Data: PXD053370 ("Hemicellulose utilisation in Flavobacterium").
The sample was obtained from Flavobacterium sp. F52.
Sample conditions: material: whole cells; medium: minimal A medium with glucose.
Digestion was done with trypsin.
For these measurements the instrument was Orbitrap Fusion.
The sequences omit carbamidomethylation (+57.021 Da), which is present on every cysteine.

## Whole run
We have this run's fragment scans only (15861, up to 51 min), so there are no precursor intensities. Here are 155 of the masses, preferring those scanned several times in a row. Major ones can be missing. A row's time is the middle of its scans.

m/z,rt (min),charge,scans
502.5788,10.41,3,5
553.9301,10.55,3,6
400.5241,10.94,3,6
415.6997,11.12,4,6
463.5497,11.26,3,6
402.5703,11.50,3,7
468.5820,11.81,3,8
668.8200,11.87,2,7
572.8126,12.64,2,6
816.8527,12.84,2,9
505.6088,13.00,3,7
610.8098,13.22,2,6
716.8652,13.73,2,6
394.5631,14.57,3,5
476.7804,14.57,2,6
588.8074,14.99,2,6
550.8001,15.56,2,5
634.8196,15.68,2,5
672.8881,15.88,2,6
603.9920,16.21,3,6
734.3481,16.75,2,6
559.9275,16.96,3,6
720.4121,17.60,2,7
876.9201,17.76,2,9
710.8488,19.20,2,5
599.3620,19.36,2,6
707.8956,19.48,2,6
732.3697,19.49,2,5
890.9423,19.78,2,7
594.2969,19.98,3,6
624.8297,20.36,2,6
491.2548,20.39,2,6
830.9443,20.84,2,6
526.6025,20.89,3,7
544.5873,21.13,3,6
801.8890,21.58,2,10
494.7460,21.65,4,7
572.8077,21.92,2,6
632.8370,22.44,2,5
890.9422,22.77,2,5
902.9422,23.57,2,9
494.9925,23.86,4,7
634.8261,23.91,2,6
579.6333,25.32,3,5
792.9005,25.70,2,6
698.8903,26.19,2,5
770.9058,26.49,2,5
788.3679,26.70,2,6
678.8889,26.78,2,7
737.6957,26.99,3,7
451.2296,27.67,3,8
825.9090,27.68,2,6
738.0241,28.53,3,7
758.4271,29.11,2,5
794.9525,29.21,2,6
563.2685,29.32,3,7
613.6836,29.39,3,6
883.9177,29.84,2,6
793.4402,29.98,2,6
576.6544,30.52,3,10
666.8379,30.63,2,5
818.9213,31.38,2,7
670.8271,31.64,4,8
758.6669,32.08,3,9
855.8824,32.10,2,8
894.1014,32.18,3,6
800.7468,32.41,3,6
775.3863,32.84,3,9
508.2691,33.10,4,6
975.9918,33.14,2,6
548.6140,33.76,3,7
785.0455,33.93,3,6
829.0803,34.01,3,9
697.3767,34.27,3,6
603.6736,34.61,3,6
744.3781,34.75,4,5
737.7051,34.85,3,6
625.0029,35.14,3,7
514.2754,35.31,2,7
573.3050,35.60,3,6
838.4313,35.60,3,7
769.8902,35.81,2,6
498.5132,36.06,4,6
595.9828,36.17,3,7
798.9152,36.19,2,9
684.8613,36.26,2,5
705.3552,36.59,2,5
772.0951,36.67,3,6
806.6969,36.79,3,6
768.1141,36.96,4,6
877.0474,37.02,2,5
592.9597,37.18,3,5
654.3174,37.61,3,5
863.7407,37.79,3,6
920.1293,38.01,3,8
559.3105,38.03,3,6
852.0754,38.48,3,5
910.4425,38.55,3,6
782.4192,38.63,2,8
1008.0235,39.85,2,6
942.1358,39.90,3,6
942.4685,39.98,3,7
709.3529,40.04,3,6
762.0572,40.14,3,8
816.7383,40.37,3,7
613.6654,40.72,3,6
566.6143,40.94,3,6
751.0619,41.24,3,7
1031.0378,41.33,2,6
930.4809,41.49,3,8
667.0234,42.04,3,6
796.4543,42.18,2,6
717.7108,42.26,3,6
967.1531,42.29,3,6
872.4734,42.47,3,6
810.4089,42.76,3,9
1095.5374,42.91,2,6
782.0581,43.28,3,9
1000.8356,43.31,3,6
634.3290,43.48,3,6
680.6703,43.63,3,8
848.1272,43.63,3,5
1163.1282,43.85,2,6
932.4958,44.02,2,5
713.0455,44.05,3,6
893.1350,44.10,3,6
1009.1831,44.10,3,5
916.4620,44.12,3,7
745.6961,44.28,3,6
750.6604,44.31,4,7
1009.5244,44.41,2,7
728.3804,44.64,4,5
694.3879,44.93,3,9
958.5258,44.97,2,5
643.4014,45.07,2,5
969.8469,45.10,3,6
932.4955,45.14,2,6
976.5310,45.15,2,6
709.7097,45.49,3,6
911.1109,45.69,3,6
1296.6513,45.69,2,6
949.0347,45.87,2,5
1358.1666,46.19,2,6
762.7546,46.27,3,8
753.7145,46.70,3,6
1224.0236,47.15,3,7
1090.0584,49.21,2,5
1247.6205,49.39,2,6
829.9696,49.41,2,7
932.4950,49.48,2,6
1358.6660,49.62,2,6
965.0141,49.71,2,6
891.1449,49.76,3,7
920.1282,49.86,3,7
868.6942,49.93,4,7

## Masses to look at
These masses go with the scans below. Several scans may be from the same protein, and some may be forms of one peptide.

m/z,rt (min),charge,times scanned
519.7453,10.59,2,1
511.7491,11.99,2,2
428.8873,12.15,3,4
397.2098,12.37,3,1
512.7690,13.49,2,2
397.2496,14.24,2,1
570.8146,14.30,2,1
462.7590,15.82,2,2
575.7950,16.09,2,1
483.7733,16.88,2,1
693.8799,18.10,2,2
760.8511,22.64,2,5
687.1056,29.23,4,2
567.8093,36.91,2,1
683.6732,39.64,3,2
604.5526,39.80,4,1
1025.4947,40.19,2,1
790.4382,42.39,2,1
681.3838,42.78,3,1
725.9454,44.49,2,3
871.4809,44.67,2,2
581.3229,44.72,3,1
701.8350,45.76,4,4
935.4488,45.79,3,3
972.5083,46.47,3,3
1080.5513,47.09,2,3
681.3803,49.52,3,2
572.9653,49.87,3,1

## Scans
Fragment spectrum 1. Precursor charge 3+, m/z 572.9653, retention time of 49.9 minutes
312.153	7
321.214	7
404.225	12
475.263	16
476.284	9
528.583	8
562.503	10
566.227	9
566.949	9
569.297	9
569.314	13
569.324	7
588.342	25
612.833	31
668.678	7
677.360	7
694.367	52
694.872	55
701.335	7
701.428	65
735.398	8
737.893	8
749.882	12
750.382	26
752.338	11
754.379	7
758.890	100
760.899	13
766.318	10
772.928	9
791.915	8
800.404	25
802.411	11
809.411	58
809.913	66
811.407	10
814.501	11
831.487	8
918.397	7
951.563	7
Sequence: VTEYSADHIIIATGAR, firm
Protein: Dihydrolipoyl dehydrogenase (lpd, A0AAC9GJ50, Flavobacterium anhuiense)
Ion assignments:
ion	m/z
b3-H2O	312.15
y4	404.23
y5	475.26
y9^2	476.28
y11^2	569.32
y6	588.34
y12^2	612.83
y13^2	694.37
y13^2+i	694.87
y7	701.43
y14-H2O^2	749.88
y14-NH3^2	750.38
y14^2	758.89
b7	766.32
y15-H2O^2	800.40
y15^2	809.41
y15^2+i	809.91
y8	814.50
y9	951.56

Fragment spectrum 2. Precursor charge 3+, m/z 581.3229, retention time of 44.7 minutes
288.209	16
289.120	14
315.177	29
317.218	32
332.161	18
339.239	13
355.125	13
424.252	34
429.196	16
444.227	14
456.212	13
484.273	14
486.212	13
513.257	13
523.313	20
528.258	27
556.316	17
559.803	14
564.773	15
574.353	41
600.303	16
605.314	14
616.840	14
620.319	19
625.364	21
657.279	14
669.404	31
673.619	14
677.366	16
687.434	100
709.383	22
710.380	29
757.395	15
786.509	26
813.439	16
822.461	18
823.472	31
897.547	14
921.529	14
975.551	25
Sequence: GEEVLEADIVLSAVGIK, good
Protein: Dihydrolipoyl dehydrogenase (lpd, A0AAC9GJ50, Flavobacterium anhuiense)
Ion assignments:
ion	m/z
y3	317.22
int. LEAD	429.20
b5	528.26
y6	574.35
y7	687.43
y8	786.51

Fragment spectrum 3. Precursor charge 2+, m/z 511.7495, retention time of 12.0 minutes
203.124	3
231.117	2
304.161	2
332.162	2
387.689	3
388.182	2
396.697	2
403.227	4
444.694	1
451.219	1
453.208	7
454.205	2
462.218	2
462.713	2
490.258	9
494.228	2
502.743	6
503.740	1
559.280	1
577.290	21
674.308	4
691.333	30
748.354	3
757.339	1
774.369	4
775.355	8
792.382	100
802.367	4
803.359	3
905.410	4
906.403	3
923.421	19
Sequence: VMTNSSVER, firm
Protein: Dihydrolipoyl dehydrogenase (lpd, A0AAC9GJ50, Flavobacterium anhuiense)
Ion assignments:
ion	m/z
b2	231.12
y2	304.16
b3	332.16
y7-H2O^2	387.69
y7-NH3^2	388.18
y7^2	396.70
y3	403.23
y8-H2O^2	453.21
y8^2	462.22
y4	490.26
precursor-H2O^2	502.74
y5-H2O	559.28
y5	577.29
y6-NH3	674.31
y6	691.33
y7-H2O	774.37
y7-NH3	775.36
y7	792.38
y8-H2O	905.41
y8-NH3	906.40
y8	923.42

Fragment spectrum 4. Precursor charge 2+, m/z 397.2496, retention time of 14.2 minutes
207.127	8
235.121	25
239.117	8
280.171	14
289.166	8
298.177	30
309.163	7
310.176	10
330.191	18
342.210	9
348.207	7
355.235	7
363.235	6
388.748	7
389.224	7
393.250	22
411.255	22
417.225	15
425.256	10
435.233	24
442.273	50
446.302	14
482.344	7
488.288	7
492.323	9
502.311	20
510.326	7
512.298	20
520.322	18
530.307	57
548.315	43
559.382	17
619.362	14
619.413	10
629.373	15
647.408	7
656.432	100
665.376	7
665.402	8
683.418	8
Sequence: HPISIVK, good / HPISLVK, speculative
I/L variants: identical fragment masses.
Protein: Phenylalanine--tRNA ligase alpha subunit (pheS, A0A1G5CGS0, Flavobacterium anhuiense)
Ion assignments (top candidate):
ion	m/z
a2	207.13
b2	235.12
int. PIS	298.18
b3-H2O	330.19
b3	348.21
b4-H2O	417.23
b4	435.23
y4	446.30
int. PISIV	510.33
a5	520.32
b5-H2O	530.31
b5	548.32
y5	559.38
b6-H2O	629.37
y6	656.43

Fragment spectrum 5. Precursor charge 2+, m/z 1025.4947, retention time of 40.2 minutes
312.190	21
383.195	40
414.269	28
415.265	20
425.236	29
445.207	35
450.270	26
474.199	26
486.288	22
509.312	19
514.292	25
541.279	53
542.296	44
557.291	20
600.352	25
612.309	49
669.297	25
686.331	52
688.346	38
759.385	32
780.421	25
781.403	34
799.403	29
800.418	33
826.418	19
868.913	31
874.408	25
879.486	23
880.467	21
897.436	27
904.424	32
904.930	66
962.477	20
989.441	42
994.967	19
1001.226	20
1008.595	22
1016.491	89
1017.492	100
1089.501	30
Sequence: ELASLGDIYVN(deam)DAFGTAHR, firm
Protein: Phosphoglycerate kinase (pgk, A0A444VWL8, Flavobacterium anhuiense)
Ion assignments:
ion	m/z
b4-H2O	383.20
a5	486.29
b5	514.29
y5	541.28
b7	686.33
y6	688.35
y7	759.39
b8-H2O	781.40
b8	799.40
y16^2	868.91
y8	874.41
y17^2	904.42
y17^2+i	904.93
b9	962.48
y9	989.44
precursor-H2O^2	1016.49

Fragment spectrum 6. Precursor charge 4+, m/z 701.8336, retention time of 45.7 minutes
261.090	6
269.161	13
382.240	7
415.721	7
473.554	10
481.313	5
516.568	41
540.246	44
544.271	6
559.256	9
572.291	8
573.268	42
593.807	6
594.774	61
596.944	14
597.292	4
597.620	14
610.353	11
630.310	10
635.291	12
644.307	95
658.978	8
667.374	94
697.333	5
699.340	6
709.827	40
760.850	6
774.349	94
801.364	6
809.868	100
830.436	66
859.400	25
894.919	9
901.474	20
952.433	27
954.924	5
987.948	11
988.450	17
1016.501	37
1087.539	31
Sequence: SIHPHPTMSEAVMEAVADAYGEVIHL, good
Protein: Dihydrolipoyl dehydrogenase (lpd, A0AAC9GJ50, Flavobacterium anhuiense)
Ion assignments:
ion	m/z
int. ME	261.09
y2	269.16
y3	382.24
y7^2	415.72
b13^3	473.55
y4	481.31
b14^3	516.57
b15^3	540.25
y10^2	544.27
b10^2	559.26
b5	572.29
b16^3	573.27
y11^2	593.81
b11^2	594.77
b17^3	596.94
y5	610.35
b18^3	635.29
b12^2	644.31
y6	667.37
precursor-H2O^4	697.33
b13^2	709.83
b14^2	774.35
b15^2	809.87
y7	830.44
b16^2	859.40
b17^2	894.92
y8	901.47
b18^2	952.43
b19^2	987.95
b19^2+i	988.45
y9	1016.50
y10	1087.54

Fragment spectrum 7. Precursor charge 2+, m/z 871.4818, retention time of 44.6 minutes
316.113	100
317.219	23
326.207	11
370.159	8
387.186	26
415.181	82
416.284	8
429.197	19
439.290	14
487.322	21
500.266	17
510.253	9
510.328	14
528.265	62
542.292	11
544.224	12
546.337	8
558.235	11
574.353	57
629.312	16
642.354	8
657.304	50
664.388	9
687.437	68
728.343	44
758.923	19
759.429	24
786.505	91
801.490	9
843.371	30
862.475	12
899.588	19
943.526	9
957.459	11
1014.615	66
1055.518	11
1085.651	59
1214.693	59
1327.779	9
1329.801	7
The same neutral mass as scan 2, in a different charge state and at about the same time. The peaks in common include that scan's b5, y3, y6, y7 and y8.
Sequence: GEEVLEADIVLSAVGIK, firm
Protein: Dihydrolipoyl dehydrogenase (lpd, A0AAC9GJ50, Flavobacterium anhuiense)
Ion assignments:
ion	m/z
b3	316.11
y3	317.22
a4	387.19
b4	415.18
y4	416.28
int. LEAD	429.20
y5	487.32
a5	500.27
b5-H2O	510.25
b5	528.27
y6	574.35
a6	629.31
b6	657.30
y13^2	664.39
y7	687.44
b7	728.34
y8	786.51
b8	843.37
precursor-H2O^2	862.48
y9	899.59
y10	1014.62
b10	1055.52
y11	1085.65
y12	1214.69
y13	1327.78

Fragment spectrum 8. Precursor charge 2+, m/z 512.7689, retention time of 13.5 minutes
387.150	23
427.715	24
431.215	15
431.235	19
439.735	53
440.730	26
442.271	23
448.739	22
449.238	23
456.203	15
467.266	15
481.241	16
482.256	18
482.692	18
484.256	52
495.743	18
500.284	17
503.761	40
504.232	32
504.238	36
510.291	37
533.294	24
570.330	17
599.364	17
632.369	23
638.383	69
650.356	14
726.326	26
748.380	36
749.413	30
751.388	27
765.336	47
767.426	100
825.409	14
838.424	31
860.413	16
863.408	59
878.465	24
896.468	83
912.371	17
Sequence: GAEEKYSLK, firm
Protein: Phosphoglycerate kinase (pgk, A0A444VWL8, Flavobacterium anhuiense)
Ion assignments:
ion	m/z
b4	387.15
y7-H2O^2	439.74
y7^2	448.74
y7^2+i	449.24
y8^2	484.26
precursor-H2O^2	503.76
y4	510.29
y5	638.38
y6-H2O	749.41
b7	765.34
y6	767.43
b8-H2O	860.41
y7-H2O	878.47
y7	896.47

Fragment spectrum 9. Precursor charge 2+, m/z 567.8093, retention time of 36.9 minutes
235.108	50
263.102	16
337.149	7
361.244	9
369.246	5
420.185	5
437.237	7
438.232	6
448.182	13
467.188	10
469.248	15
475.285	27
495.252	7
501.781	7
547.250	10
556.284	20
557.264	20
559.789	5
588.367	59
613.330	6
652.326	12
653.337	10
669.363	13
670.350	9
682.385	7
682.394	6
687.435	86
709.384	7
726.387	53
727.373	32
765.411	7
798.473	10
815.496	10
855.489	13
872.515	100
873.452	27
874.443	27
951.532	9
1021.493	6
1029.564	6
Sequence: DFGQVINTLK, firm
Protein: Phenylalanine--tRNA ligase alpha subunit (pheS, A0A1G5CGS0, Flavobacterium anhuiense)
Ion assignments:
ion	m/z
a2	235.11
b2	263.10
y3	361.24
a4	420.19
b4	448.18
y4	475.29
y9-NH3^2	501.78
b5	547.25
y5	588.37
y6	687.44
y7-NH3	798.47
y7	815.50
y8-NH3	855.49
y8	872.52

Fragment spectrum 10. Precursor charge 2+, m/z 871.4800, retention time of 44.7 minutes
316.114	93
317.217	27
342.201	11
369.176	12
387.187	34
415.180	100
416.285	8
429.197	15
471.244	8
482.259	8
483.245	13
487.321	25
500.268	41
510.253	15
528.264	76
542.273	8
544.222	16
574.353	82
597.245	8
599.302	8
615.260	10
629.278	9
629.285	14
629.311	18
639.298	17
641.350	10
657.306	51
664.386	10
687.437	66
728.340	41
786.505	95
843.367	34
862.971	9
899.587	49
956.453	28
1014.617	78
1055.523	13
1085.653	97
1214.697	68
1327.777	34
Same neutral mass as scan 2, at another charge and at about the same time. The peaks in common include that scan's b5, y3, y6, y7 and y8.
Sequence: GEEVLEADIVLSAVGIK, firm
Protein: Dihydrolipoyl dehydrogenase (lpd, A0AAC9GJ50, Flavobacterium anhuiense)
Ion assignments:
ion	m/z
b3	316.11
y3	317.22
int. EVL	342.20
a4	387.19
b4	415.18
y4	416.29
int. LEAD	429.20
int. EEVL	471.24
y5	487.32
a5	500.27
b5-H2O	510.25
b5	528.26
y6	574.35
a6	629.31
b6-H2O	639.30
b6	657.31
y13^2	664.39
y7	687.44
b7	728.34
y8	786.51
b8	843.37
precursor-NH3^2	862.97
y9	899.59
b9	956.45
y10	1014.62
b10	1055.52
y11	1085.65
y12	1214.70
y13	1327.78

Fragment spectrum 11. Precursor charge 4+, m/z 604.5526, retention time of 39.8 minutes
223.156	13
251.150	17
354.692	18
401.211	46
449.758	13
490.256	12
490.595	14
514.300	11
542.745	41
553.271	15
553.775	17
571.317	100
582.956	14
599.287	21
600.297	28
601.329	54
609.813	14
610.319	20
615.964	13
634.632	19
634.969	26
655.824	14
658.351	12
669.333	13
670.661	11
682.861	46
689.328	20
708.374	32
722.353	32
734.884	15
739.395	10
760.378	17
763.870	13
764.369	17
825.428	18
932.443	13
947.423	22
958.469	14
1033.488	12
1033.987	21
Sequence: HLVGFDYDHLLFSYHGIPER, firm
Ion assignments:
ion	m/z
a2	223.16
b2	251.15
y6^2	354.69
y3	401.21
y12^3	490.26
y12^3+i	490.60
y4	514.30
b9^2	542.75
y9^2	553.27
y9^2+i	553.78
y5	571.32
y14^3	582.96
b10^2	599.29
precursor-NH3^4	600.30
y10^2	609.81
y10^2+i	610.32
b16^3	634.63
b16^3+i	634.97
b11^2	655.82
b6	669.33
y17^3	689.33
y6	708.37
y18^3	722.35
y12^2	734.88
b13-H2O^2	763.87
b13-H2O^2+i	764.37
b8	947.42
y8	958.47
y17^2	1033.49
y17^2+i	1033.99

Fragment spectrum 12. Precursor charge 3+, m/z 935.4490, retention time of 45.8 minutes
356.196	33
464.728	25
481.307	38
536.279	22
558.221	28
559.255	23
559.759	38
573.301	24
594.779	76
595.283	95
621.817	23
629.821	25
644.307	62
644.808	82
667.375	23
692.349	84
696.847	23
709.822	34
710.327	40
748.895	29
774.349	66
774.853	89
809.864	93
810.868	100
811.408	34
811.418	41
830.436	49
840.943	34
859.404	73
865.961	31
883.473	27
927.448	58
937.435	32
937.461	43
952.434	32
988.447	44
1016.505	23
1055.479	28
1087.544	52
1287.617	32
Same neutral mass as scan 6, at another charge and at about the same time. Shared peaks include that scan's b15^2, b16^2, b18^2, y4, y6, y7, y9 and y10.
Sequence: SIHPHPTMSEAVMEAVADAYGEVIHL, good
Protein: Dihydrolipoyl dehydrogenase (lpd, A0AAC9GJ50, Flavobacterium anhuiense)
Ion assignments:
ion	m/z
y4	481.31
b10^2	559.26
b11^2	594.78
b11^2+i	595.28
b12^2	644.31
b12^2+i	644.81
y6	667.38
b13^2	709.82
b13^2+i	710.33
b14^2	774.35
b14^2+i	774.85
b15^2	809.86
y7	830.44
b16^2	859.40
y8-H2O	883.47
b18^2	952.43
y9	1016.51
y10	1087.54
b12	1287.62

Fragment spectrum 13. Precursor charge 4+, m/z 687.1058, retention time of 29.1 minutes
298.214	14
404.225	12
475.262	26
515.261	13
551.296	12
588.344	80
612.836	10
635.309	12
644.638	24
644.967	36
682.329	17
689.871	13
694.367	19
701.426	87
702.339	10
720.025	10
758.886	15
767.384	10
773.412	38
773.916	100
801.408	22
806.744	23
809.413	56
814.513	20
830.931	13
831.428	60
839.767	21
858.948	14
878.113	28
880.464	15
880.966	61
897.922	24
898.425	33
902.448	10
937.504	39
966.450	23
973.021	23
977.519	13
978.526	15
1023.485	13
Relative to scan 1, the neutral mass is about 1028.52 Da heavier. Recurring here: that scan's y5, y6, y7, y8, y12^2, y13^2, y14^2 and y15^2.
Sequence: LDVTDKDNKVTEYSADHIIIATGAR, firm
Protein: Dihydrolipoyl dehydrogenase (lpd, A0AAC9GJ50, Flavobacterium anhuiense)
Ion assignments:
ion	m/z
int. IIA	298.21
y4	404.23
y5	475.26
b9^2	515.26
y6	588.34
y12^2	612.84
b17^3	644.64
b17^3+i	644.97
b18^3	682.33
y13^2	694.37
y7	701.43
b19^3	720.03
y14^2	758.89
y22^3	806.74
y15^2	809.41
y8	814.51
y23^3	839.77
y16^2	858.95
y24^3	878.11
b16^2	897.92
b16^2+i	898.43
b17^2	966.45

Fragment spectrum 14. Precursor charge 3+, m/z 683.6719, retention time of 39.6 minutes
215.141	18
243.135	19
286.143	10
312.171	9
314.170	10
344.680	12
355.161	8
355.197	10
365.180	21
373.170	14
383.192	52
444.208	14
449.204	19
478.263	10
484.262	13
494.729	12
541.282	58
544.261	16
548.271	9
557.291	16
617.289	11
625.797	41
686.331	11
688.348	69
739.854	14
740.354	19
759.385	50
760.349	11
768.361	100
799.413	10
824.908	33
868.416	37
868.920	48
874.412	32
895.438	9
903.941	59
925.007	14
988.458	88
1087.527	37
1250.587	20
Compared with scan 5, this peptide measures about 0.98 Da lighter. Shared peaks include that scan's b7, b8, y5, y6, y7 and y8. Shifted by that mass, divided by the ion's charge: that scan's y9 to 988.46, y16^2 to 868.42, y17^2 to 903.94.
Sequence: ELASLGDIYVNDAFGTAHR, firm
Protein: Phosphoglycerate kinase (pgk, A0A444VWL8, Flavobacterium anhuiense)
Ion assignments:
ion	m/z
a2	215.14
b2	243.14
b3	314.17
y6^2	344.68
int. SLGD	373.17
b4-H2O	383.19
int. GDIY	449.20
y4	484.26
y9^2	494.73
y5	541.28
y10^2	544.26
y11-NH3^2	617.29
y11^2	625.80
b7	686.33
y6	688.35
y13^2	739.85
y13^2+i	740.35
y7	759.39
y14^2	768.36
b8	799.41
y15^2	824.91
y16^2	868.42
y16^2+i	868.92
y8	874.41
y17-NH3^2	895.44
y17^2	903.94
y9	988.46
y10	1087.53
y11	1250.59

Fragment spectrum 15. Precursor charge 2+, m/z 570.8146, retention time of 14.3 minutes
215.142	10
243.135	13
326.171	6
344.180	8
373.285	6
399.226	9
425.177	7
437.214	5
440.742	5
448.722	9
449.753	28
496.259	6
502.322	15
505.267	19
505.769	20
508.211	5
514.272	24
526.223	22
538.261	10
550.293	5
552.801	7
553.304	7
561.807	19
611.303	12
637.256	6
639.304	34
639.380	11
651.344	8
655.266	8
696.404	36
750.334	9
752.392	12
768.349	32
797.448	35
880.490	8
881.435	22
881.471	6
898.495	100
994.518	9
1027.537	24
Sequence: LETTGHEILK, firm
Protein: Dihydrolipoyl dehydrogenase (lpd, A0AAC9GJ50, Flavobacterium anhuiense)
Ion assignments:
ion	m/z
b2	243.14
b3-H2O	326.17
b3	344.18
y3	373.29
y7^2	399.23
int. TGHE	425.18
int. GHEI	437.21
y8-H2O^2	440.74
y8^2	449.75
y4	502.32
y9-H2O^2	505.27
y9-H2O^2+i	505.77
y9^2	514.27
precursor-H2O^2	561.81
b6	639.30
y5	639.38
y6	696.40
b7-H2O	750.33
b7	768.35
y7	797.45
y8-H2O	880.49
b8	881.44
y8-NH3	881.47
y8	898.50
b9	994.52
y9	1027.54

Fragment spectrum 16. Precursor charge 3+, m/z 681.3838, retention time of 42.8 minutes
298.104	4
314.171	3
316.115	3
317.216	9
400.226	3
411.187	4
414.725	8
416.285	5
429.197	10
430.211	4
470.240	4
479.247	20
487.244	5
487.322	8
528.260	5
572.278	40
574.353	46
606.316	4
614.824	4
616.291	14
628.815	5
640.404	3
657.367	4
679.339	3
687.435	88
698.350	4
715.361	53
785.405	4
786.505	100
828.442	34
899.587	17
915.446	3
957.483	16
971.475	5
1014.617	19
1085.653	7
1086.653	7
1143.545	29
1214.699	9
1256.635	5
Relative to scan 7, this peptide measures about 300.18 Da heavier. Shared peaks include that scan's y5, y6, y7, y8, y9, y10, y11 and y12. Shifted by that mass: that scan's b3 to 616.29 (b6 here), b4 to 715.36 (b7 here), b5 to 828.44 (b8 here), b6 to 957.48 (b9 here), b8 to 1143.55 (b11 here).
Sequence: TAKGEEVLEADIVLSAVGIK, firm
Protein: Dihydrolipoyl dehydrogenase (lpd, A0AAC9GJ50, Flavobacterium anhuiense)
Ion assignments:
ion	m/z
int. GEE-H2O	298.10
int. LEA	314.17
int. GEE	316.12
y3	317.22
b8^2	414.73
y4	416.29
int. LEAD	429.20
b9-H2O^2	470.24
b9^2	479.25
b5	487.24
y5	487.32
b11^2	572.28
y6	574.35
b6	616.29
b12^2	628.82
y7	687.44
b7	715.36
y8	786.51
b8	828.44
y9	899.59
b9	957.48
y10	1014.62
y11	1085.65
y11+i	1086.65
b11	1143.55
y12	1214.70
b12	1256.64

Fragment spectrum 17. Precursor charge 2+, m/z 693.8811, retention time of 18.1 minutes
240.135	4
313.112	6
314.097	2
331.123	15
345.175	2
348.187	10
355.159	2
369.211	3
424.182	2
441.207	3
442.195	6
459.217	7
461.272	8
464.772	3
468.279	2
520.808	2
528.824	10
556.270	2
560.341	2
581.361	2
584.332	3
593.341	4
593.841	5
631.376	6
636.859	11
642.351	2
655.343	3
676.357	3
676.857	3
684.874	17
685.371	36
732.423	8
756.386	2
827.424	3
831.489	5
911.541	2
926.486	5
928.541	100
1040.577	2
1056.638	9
Sequence: NSEKPVTAVLGGSK, firm
Protein: Phosphoglycerate kinase (pgk, A0A444VWL8, Flavobacterium anhuiense)
Ion assignments:
ion	m/z
b3-H2O	313.11
b3-NH3	314.10
b3	331.12
int. SEK	345.18
y4	348.19
int. PVTA	369.21
b4-H2O	441.21
b4-NH3	442.20
b4	459.22
y5	461.27
y10^2	464.77
int. PVTAV	468.28
y11^2	528.82
b5	556.27
y6	560.34
int. PVTAVL	581.36
y12-H2O^2	584.33
y12^2	593.34
y12^2+i	593.84
y7	631.38
y13^2	636.86
b6	655.34
precursor-H2O^2	684.87
precursor-NH3^2	685.37
y8	732.42
b7	756.39
b8	827.42
y9	831.49
b9	926.49
y10	928.54
y11	1056.64

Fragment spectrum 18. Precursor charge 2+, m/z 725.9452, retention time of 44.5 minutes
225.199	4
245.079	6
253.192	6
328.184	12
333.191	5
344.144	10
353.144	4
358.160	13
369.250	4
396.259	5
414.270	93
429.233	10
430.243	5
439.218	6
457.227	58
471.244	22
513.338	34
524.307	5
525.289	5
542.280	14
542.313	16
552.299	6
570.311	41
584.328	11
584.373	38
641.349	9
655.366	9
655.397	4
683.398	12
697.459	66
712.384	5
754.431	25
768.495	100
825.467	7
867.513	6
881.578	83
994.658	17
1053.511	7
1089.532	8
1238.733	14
Sequence: LVDELLAIAVPGLK, firm
Protein: DinB family protein (NU08_1776, A0A444W1C6, Flavobacterium anhuiense)
Ion assignments:
ion	m/z
b3	328.18
int. VDE	344.14
int. DEL	358.16
int. LAIA	369.25
y4-H2O	396.26
y4	414.27
a4	429.23
b4-H2O	439.22
b4	457.23
int. DELL	471.24
y5	513.34
a5	542.31
b5-H2O	552.30
b5	570.31
y6	584.37
a6	655.40
b6	683.40
y7	697.46
b7	754.43
y8	768.50
b8	867.51
y9	881.58
y10	994.66
y12	1238.73

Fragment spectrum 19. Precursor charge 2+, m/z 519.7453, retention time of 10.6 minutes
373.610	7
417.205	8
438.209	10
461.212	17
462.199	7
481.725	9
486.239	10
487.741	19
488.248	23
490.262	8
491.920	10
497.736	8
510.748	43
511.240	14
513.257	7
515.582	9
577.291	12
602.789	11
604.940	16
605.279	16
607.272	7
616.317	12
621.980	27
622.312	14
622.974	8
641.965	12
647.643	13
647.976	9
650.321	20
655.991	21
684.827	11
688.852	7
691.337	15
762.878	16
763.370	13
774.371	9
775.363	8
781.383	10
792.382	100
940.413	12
Relative to scan 3, this peptide measures about 15.99 Da heavier. The peaks in common include that scan's y4, y5, y6 and y7.
Sequence: VM(ox)TNSSVER, firm
Protein: Dihydrolipoyl dehydrogenase (lpd, A0AAC9GJ50, Flavobacterium anhuiense)
Ion assignments:
ion	m/z
y8-H2O^2	461.21
b4	462.20
y4	490.26
precursor-H2O^2	510.75
precursor-NH3^2	511.24
y5	577.29
y6	691.34
y7-H2O	774.37
y7-NH3	775.36
y7	792.38

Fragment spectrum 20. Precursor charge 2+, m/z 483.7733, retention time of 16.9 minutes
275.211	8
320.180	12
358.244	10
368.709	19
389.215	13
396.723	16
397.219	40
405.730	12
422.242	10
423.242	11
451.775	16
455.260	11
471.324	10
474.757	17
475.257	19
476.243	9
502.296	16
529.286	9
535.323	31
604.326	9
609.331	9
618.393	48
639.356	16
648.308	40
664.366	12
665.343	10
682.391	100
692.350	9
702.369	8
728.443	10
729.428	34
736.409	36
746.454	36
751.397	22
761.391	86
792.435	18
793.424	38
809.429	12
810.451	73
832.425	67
Sequence: GVQFLM(ox)KK, firm
Protein: Dihydrolipoyl dehydrogenase (lpd, A0AAC9GJ50, Flavobacterium anhuiense)
Ion assignments:
ion	m/z
y2	275.21
y3-CH4SO	358.24
int. QFL	389.22
y6-NH3^2	397.22
y6^2	405.73
y3	422.24
precursor-CH4SO^2	451.78
y7^2	455.26
y4-CH4SO	471.32
precursor-NH3^2	475.26
y4	535.32
y5-CH4SO	618.39
y5	682.39
b6	692.35
y6-CH4SO	746.45
y6-NH3	793.42
y6	810.45

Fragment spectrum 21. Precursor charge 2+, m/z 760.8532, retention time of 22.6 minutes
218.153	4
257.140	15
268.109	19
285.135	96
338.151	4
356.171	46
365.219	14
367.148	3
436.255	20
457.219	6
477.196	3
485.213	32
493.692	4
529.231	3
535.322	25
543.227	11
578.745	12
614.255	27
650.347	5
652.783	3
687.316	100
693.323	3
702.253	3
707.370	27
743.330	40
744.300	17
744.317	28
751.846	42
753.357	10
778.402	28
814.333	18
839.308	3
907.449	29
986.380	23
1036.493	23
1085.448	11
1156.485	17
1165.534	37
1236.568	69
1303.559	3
Sequence: FHAEEEAGDVAFAK, firm
Protein: a variant or close relative of Phosphoglycerate kinase (pgk, A0A444VWL8, Flavobacterium anhuiense)
Ion assignments:
ion	m/z
y2	218.15
a2	257.14
b2	285.14
b3	356.17
y3	365.22
y4	436.26
a4	457.22
b4	485.21
b9^2	493.69
y5	535.32
b10^2	543.23
b11^2	578.75
b5	614.26
y6	650.35
y13^2	687.32
y7	707.37
precursor-H2O^2	751.85
y8	778.40
b7	814.33
y9	907.45
b9	986.38
y10	1036.49
b10	1085.45
b11	1156.49
y11	1165.53
y12	1236.57
b12	1303.56

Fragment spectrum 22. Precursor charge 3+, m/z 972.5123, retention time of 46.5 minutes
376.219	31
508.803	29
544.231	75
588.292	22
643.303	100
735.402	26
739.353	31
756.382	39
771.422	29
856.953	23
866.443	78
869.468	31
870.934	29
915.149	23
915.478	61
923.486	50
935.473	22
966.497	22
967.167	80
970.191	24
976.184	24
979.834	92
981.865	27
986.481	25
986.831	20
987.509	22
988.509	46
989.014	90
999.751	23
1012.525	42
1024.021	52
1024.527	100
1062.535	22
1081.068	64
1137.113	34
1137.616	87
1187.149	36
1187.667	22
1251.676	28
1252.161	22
Sequence: TANQEVLLAMLPVLDDFDRATVEINK, tentative
Protein: Protein GrpE (grpE, A0A444W4F2, Flavobacterium anhuiense), if the peptide is right
Ion assignments:
ion	m/z
b5	544.23
b6	643.30
b7-NH3	739.35
b7	756.38
y15^2	866.44
b8	869.47
y24^3	915.15
y24^3+i	915.48
b9-NH3	923.49
precursor-H2O^3	966.50
y17^2	988.51
y17^2+i	989.01
y18^2	1024.02
y18^2+i	1024.53
b19-H2O^2	1062.54
y20^2	1137.11
y20^2+i	1137.62

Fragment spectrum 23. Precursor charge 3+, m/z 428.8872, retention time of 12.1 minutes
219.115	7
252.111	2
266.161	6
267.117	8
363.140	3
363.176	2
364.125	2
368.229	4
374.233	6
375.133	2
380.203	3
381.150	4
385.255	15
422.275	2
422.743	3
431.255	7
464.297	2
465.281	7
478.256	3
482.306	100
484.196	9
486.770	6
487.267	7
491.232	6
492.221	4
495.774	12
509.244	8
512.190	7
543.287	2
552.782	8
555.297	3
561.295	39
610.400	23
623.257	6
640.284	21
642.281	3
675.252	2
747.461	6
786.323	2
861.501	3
Sequence: YMENHKPPIR, firm
Protein: Phenylalanine--tRNA ligase alpha subunit (pheS, A0A1G5CGS0, Flavobacterium anhuiense)
Ion assignments:
ion	m/z
int. HK	266.16
a2	267.12
int. ENH-H2O	363.14
y3-NH3	368.23
y6^2	374.23
int. MEN	375.13
int. NHK	380.20
int. ENH	381.15
y3	385.26
y7-NH3^2	422.74
y7^2	431.26
y4-H2O	464.30
y4-NH3	465.28
y4	482.31
y8-H2O^2	486.77
y8-NH3^2	487.27
y8^2	495.77
int. ENHK	509.24
int. MENH	512.19
y9-NH3^2	552.78
y9^2	561.30
y5	610.40
b5	675.25
y6	747.46
b6-NH3	786.32
y7	861.50

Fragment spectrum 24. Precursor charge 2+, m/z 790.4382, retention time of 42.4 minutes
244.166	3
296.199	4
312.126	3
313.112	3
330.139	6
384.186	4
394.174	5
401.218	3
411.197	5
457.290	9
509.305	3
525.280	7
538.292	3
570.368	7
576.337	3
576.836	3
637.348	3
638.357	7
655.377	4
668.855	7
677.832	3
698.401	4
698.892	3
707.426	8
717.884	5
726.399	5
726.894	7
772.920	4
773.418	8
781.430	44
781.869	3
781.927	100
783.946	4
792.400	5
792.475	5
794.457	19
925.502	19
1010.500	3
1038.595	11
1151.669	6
Sequence: QGGSVILMSHLGRPK, firm
Protein: Phosphoglycerate kinase (pgk, A0A444VWL8, Flavobacterium anhuiense)
Ion assignments:
ion	m/z
y2	244.17
b4-H2O	312.13
b4-NH3	313.11
b4	330.14
b5-H2O	411.20
y4	457.29
y5	570.37
y10^2	576.34
y10^2+i	576.84
b7-NH3	638.36
b7	655.38
b13^2	668.86
y6	707.43
y14-NH3^2	717.88
y14^2	726.40
y14^2+i	726.89
precursor-H2O^2	781.43
precursor-NH3^2	781.93
y7	794.46
y8	925.50
b10	1010.50
y9	1038.60
y10	1151.67

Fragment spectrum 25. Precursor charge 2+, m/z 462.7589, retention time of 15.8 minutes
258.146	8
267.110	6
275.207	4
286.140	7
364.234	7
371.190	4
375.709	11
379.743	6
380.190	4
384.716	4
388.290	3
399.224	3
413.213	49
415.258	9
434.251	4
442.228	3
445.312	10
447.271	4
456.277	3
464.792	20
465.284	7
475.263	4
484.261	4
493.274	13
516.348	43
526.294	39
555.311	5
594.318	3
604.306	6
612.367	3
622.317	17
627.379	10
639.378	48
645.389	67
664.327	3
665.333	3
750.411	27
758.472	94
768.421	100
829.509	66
Sequence: GVELIHEK, firm
Protein: Protein GrpE (grpE, A0A444W4F2, Flavobacterium anhuiense)
Ion assignments:
ion	m/z
a3	258.15
int. HE	267.11
b3	286.14
int. LIH	364.23
y6-H2O^2	375.71
int. IHE	380.19
y6^2	384.72
b4	399.22
y3	413.21
y7^2	434.25
int. ELIH	493.27
y4	526.29
y5	639.38
y6-H2O	750.41
y6	768.42

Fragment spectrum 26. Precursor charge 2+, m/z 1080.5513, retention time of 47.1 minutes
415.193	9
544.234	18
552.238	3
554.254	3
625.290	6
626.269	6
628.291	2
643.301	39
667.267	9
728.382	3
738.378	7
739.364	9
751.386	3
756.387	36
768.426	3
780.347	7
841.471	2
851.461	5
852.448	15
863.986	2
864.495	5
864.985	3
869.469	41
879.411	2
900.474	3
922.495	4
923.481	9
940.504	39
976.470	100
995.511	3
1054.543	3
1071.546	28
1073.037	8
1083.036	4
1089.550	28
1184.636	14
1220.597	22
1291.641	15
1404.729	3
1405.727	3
Sequence: TANQEVLLAMLPVLDDFDR, firm
Protein: Protein GrpE (grpE, A0A444W4F2, Flavobacterium anhuiense)
Ion assignments:
ion	m/z
b4	415.19
b5	544.23
y4	552.24
b6-H2O	625.29
b6-NH3	626.27
b6	643.30
y5	667.27
b7-H2O	738.38
b7-NH3	739.36
b7	756.39
y6	780.35
a8	841.47
b8-H2O	851.46
b8-NH3	852.45
b8	869.47
y7	879.41
b9-H2O	922.50
b9-NH3	923.48
b9	940.50
y8	976.47
b10	1071.55
y9	1089.55
b11	1184.64
y10	1220.60
y11	1291.64
y12	1404.73
y12+i	1405.73

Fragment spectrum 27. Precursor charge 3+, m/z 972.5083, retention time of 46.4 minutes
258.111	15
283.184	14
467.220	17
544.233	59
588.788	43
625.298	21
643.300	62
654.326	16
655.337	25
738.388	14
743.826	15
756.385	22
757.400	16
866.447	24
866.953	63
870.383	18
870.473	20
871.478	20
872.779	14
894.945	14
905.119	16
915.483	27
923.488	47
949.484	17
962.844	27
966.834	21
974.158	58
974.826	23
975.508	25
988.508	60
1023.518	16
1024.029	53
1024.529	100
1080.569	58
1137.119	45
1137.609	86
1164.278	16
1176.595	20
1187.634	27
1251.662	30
Against scan 26, this peptide measures about 755.42 Da heavier. Shared peaks include that scan's b5, b6 and b7.
Sequence: TANQEVLLAMLPVLDDFDRATVEINK, good
Protein: Protein GrpE (grpE, A0A444W4F2, Flavobacterium anhuiense)
Ion assignments:
ion	m/z
b5	544.23
b6-H2O	625.30
b6	643.30
y11^2	654.33
b7	756.39
y7-NH3	757.40
y15^2	866.45
b9-NH3	923.49
precursor-NH3^3	966.83
y17^2	988.51
y18^2	1024.03
y18^2+i	1024.53
y19^2	1080.57
y20^2	1137.12

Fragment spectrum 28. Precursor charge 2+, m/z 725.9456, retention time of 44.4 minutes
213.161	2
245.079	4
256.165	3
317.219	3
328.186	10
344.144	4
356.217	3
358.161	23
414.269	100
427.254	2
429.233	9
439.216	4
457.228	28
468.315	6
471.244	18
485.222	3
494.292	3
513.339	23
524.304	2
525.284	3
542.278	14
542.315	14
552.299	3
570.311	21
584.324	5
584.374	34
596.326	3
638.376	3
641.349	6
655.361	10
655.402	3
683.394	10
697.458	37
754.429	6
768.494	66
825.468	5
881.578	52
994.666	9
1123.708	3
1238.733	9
Same precursor as scan 18 and at about the same time. The peaks in common include that scan's y4, y5, y6, y7, y8, y9, y10 and y12.
Sequence: LVDELLAIAVPGLK, firm
Protein: DinB family protein (NU08_1776, A0A444W1C6, Flavobacterium anhuiense)
Ion assignments:
ion	m/z
b2	213.16
int. AIA	256.17
y3	317.22
b3	328.19
int. VDE	344.14
int. ELL	356.22
int. DEL	358.16
y4	414.27
int. ELLA	427.25
a4	429.23
b4-H2O	439.22
b4	457.23
int. DELL	471.24
y5	513.34
a5	542.32
b5-H2O	552.30
b5	570.31
y6	584.37
a6	655.40
b6	683.39
y7	697.46
b7	754.43
y8	768.49
y9	881.58
y10	994.67
y11	1123.71
y12	1238.73

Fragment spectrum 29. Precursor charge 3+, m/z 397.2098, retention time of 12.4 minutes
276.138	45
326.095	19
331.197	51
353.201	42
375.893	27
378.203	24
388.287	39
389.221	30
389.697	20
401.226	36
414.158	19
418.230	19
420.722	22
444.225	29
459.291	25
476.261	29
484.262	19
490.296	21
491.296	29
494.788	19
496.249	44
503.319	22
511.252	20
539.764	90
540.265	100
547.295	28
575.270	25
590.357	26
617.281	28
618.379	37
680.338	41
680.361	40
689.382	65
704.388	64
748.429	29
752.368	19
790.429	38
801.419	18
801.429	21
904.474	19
Sequence: M(ox)QLPGGSDLKK, good
Ion assignments:
ion	m/z
y3	388.29
y8^2	401.23
y4	503.32
y5	590.36
y7	704.39

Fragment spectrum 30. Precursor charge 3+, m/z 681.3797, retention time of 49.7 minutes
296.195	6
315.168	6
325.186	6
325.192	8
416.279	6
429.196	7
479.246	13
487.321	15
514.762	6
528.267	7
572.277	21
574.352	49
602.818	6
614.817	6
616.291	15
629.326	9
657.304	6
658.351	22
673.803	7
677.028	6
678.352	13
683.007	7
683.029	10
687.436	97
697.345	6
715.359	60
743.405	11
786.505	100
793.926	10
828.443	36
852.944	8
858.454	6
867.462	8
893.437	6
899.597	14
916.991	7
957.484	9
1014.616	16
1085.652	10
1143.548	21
Same precursor as scan 16, but 7 min later. Shared peaks include scan 16's b11^2, y5, y6, y7, y8, y9, y10 and y11.
Sequence: TAKGEEVLEADIVLSAVGIK, firm
Protein: Dihydrolipoyl dehydrogenase (lpd, A0AAC9GJ50, Flavobacterium anhuiense)
Ion assignments:
ion	m/z
int. LEAD	429.20
b9^2	479.25
y5	487.32
b10^2	514.76
b11^2	572.28
y6	574.35
b6	616.29
b13^2	678.35
y7	687.44
b7-H2O	697.35
b7	715.36
y8	786.51
b8	828.44
y9	899.60
b9	957.48
y10	1014.62
y11	1085.65
b11	1143.55

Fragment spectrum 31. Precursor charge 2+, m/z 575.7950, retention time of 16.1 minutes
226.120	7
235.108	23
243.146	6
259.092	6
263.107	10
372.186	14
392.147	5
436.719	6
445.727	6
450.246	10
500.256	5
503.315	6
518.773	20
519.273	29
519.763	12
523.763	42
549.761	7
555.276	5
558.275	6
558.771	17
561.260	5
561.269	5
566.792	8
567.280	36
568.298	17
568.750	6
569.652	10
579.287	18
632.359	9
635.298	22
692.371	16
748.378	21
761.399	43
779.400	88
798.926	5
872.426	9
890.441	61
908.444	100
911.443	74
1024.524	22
Sequence: NKESLEQFR, firm
Protein: Phenylalanine--tRNA ligase alpha subunit (pheS, A0A1G5CGS0, Flavobacterium anhuiense)
Ion assignments:
ion	m/z
b2-NH3	226.12
b2	243.15
b3	372.19
y7-H2O^2	445.73
y3	450.25
y8^2	518.77
b5-NH3	555.28
y4-H2O	561.27
precursor-H2O^2	566.79
precursor-NH3^2	567.28
y4	579.29
y5	692.37
y6-H2O	761.40
y6	779.40
y7-H2O	890.44
y7	908.44

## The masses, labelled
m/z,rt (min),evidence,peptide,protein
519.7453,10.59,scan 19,VM(ox)TNSSVER,lpd
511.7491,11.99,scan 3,VMTNSSVER,lpd
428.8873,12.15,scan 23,YMENHKPPIR,pheS
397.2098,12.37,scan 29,M(ox)QLPGGSDLKK,-
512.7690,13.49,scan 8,GAEEKYSLK,pgk
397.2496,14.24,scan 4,HPISIVK,pheS
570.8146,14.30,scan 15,LETTGHEILK,lpd
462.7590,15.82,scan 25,GVELIHEK,grpE
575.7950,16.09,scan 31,NKESLEQFR,pheS
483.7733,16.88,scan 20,GVQFLM(ox)KK,lpd
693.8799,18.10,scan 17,NSEKPVTAVLGGSK,pgk
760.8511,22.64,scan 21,FHAEEEAGDVAFAK,a variant or close relative of pgk
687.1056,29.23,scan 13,LDVTDKDNKVTEYSADHIIIATGAR,lpd
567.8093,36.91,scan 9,DFGQVINTLK,pheS
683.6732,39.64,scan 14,ELASLGDIYVNDAFGTAHR,pgk
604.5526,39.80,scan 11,HLVGFDYDHLLFSYHGIPER,-
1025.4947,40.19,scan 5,ELASLGDIYVN(deam)DAFGTAHR,pgk
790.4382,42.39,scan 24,QGGSVILMSHLGRPK,pgk
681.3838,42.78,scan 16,TAKGEEVLEADIVLSAVGIK,lpd
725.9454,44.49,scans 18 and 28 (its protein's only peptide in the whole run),LVDELLAIAVPGLK,DinB family protein (A0A444W1C6) (rests on one peptide)
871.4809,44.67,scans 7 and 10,GEEVLEADIVLSAVGIK,lpd
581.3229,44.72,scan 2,GEEVLEADIVLSAVGIK,lpd
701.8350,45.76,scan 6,SIHPHPTMSEAVMEAVADAYGEVIHL,lpd
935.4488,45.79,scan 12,SIHPHPTMSEAVMEAVADAYGEVIHL,lpd
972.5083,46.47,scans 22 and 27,TANQEVLLAMLPVLDDFDRATVEINK,grpE
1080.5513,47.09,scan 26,TANQEVLLAMLPVLDDFDR,grpE
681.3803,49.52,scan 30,TAKGEEVLEADIVLSAVGIK,lpd
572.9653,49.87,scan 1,VTEYSADHIIIATGAR,lpd

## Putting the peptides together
- Scans 1, 2, 3, 6, 7, 10, 12, 13, 15, 16, 19, 20 and 30: 8 peptides of Dihydrolipoyl dehydrogenase (lpd, A0AAC9GJ50, Flavobacterium anhuiense). These scans cover residues 95-102, 120-144, 229-237, 251-270 and 427-462 of its 462 residues.
- Scans 4, 9, 23 and 31: 4 peptides of Phenylalanine--tRNA ligase alpha subunit (pheS, A0A1G5CGS0, Flavobacterium anhuiense). These scans cover residues 19-27, 54-63, 103-109 and 175-184 of its 339 residues.
- Scans 5, 8, 14, 17, 21 and 24: 5 peptides of Phosphoglycerate kinase (pgk, A0A444VWL8, Flavobacterium anhuiense) or of its close relatives.
- Scans 25, 26 and 27: 3 peptides of Protein GrpE (grpE, A0A444W4F2, Flavobacterium anhuiense). These scans cover residues 72-97 and 106-113 of its 180 residues. Scan 22 may belong here too.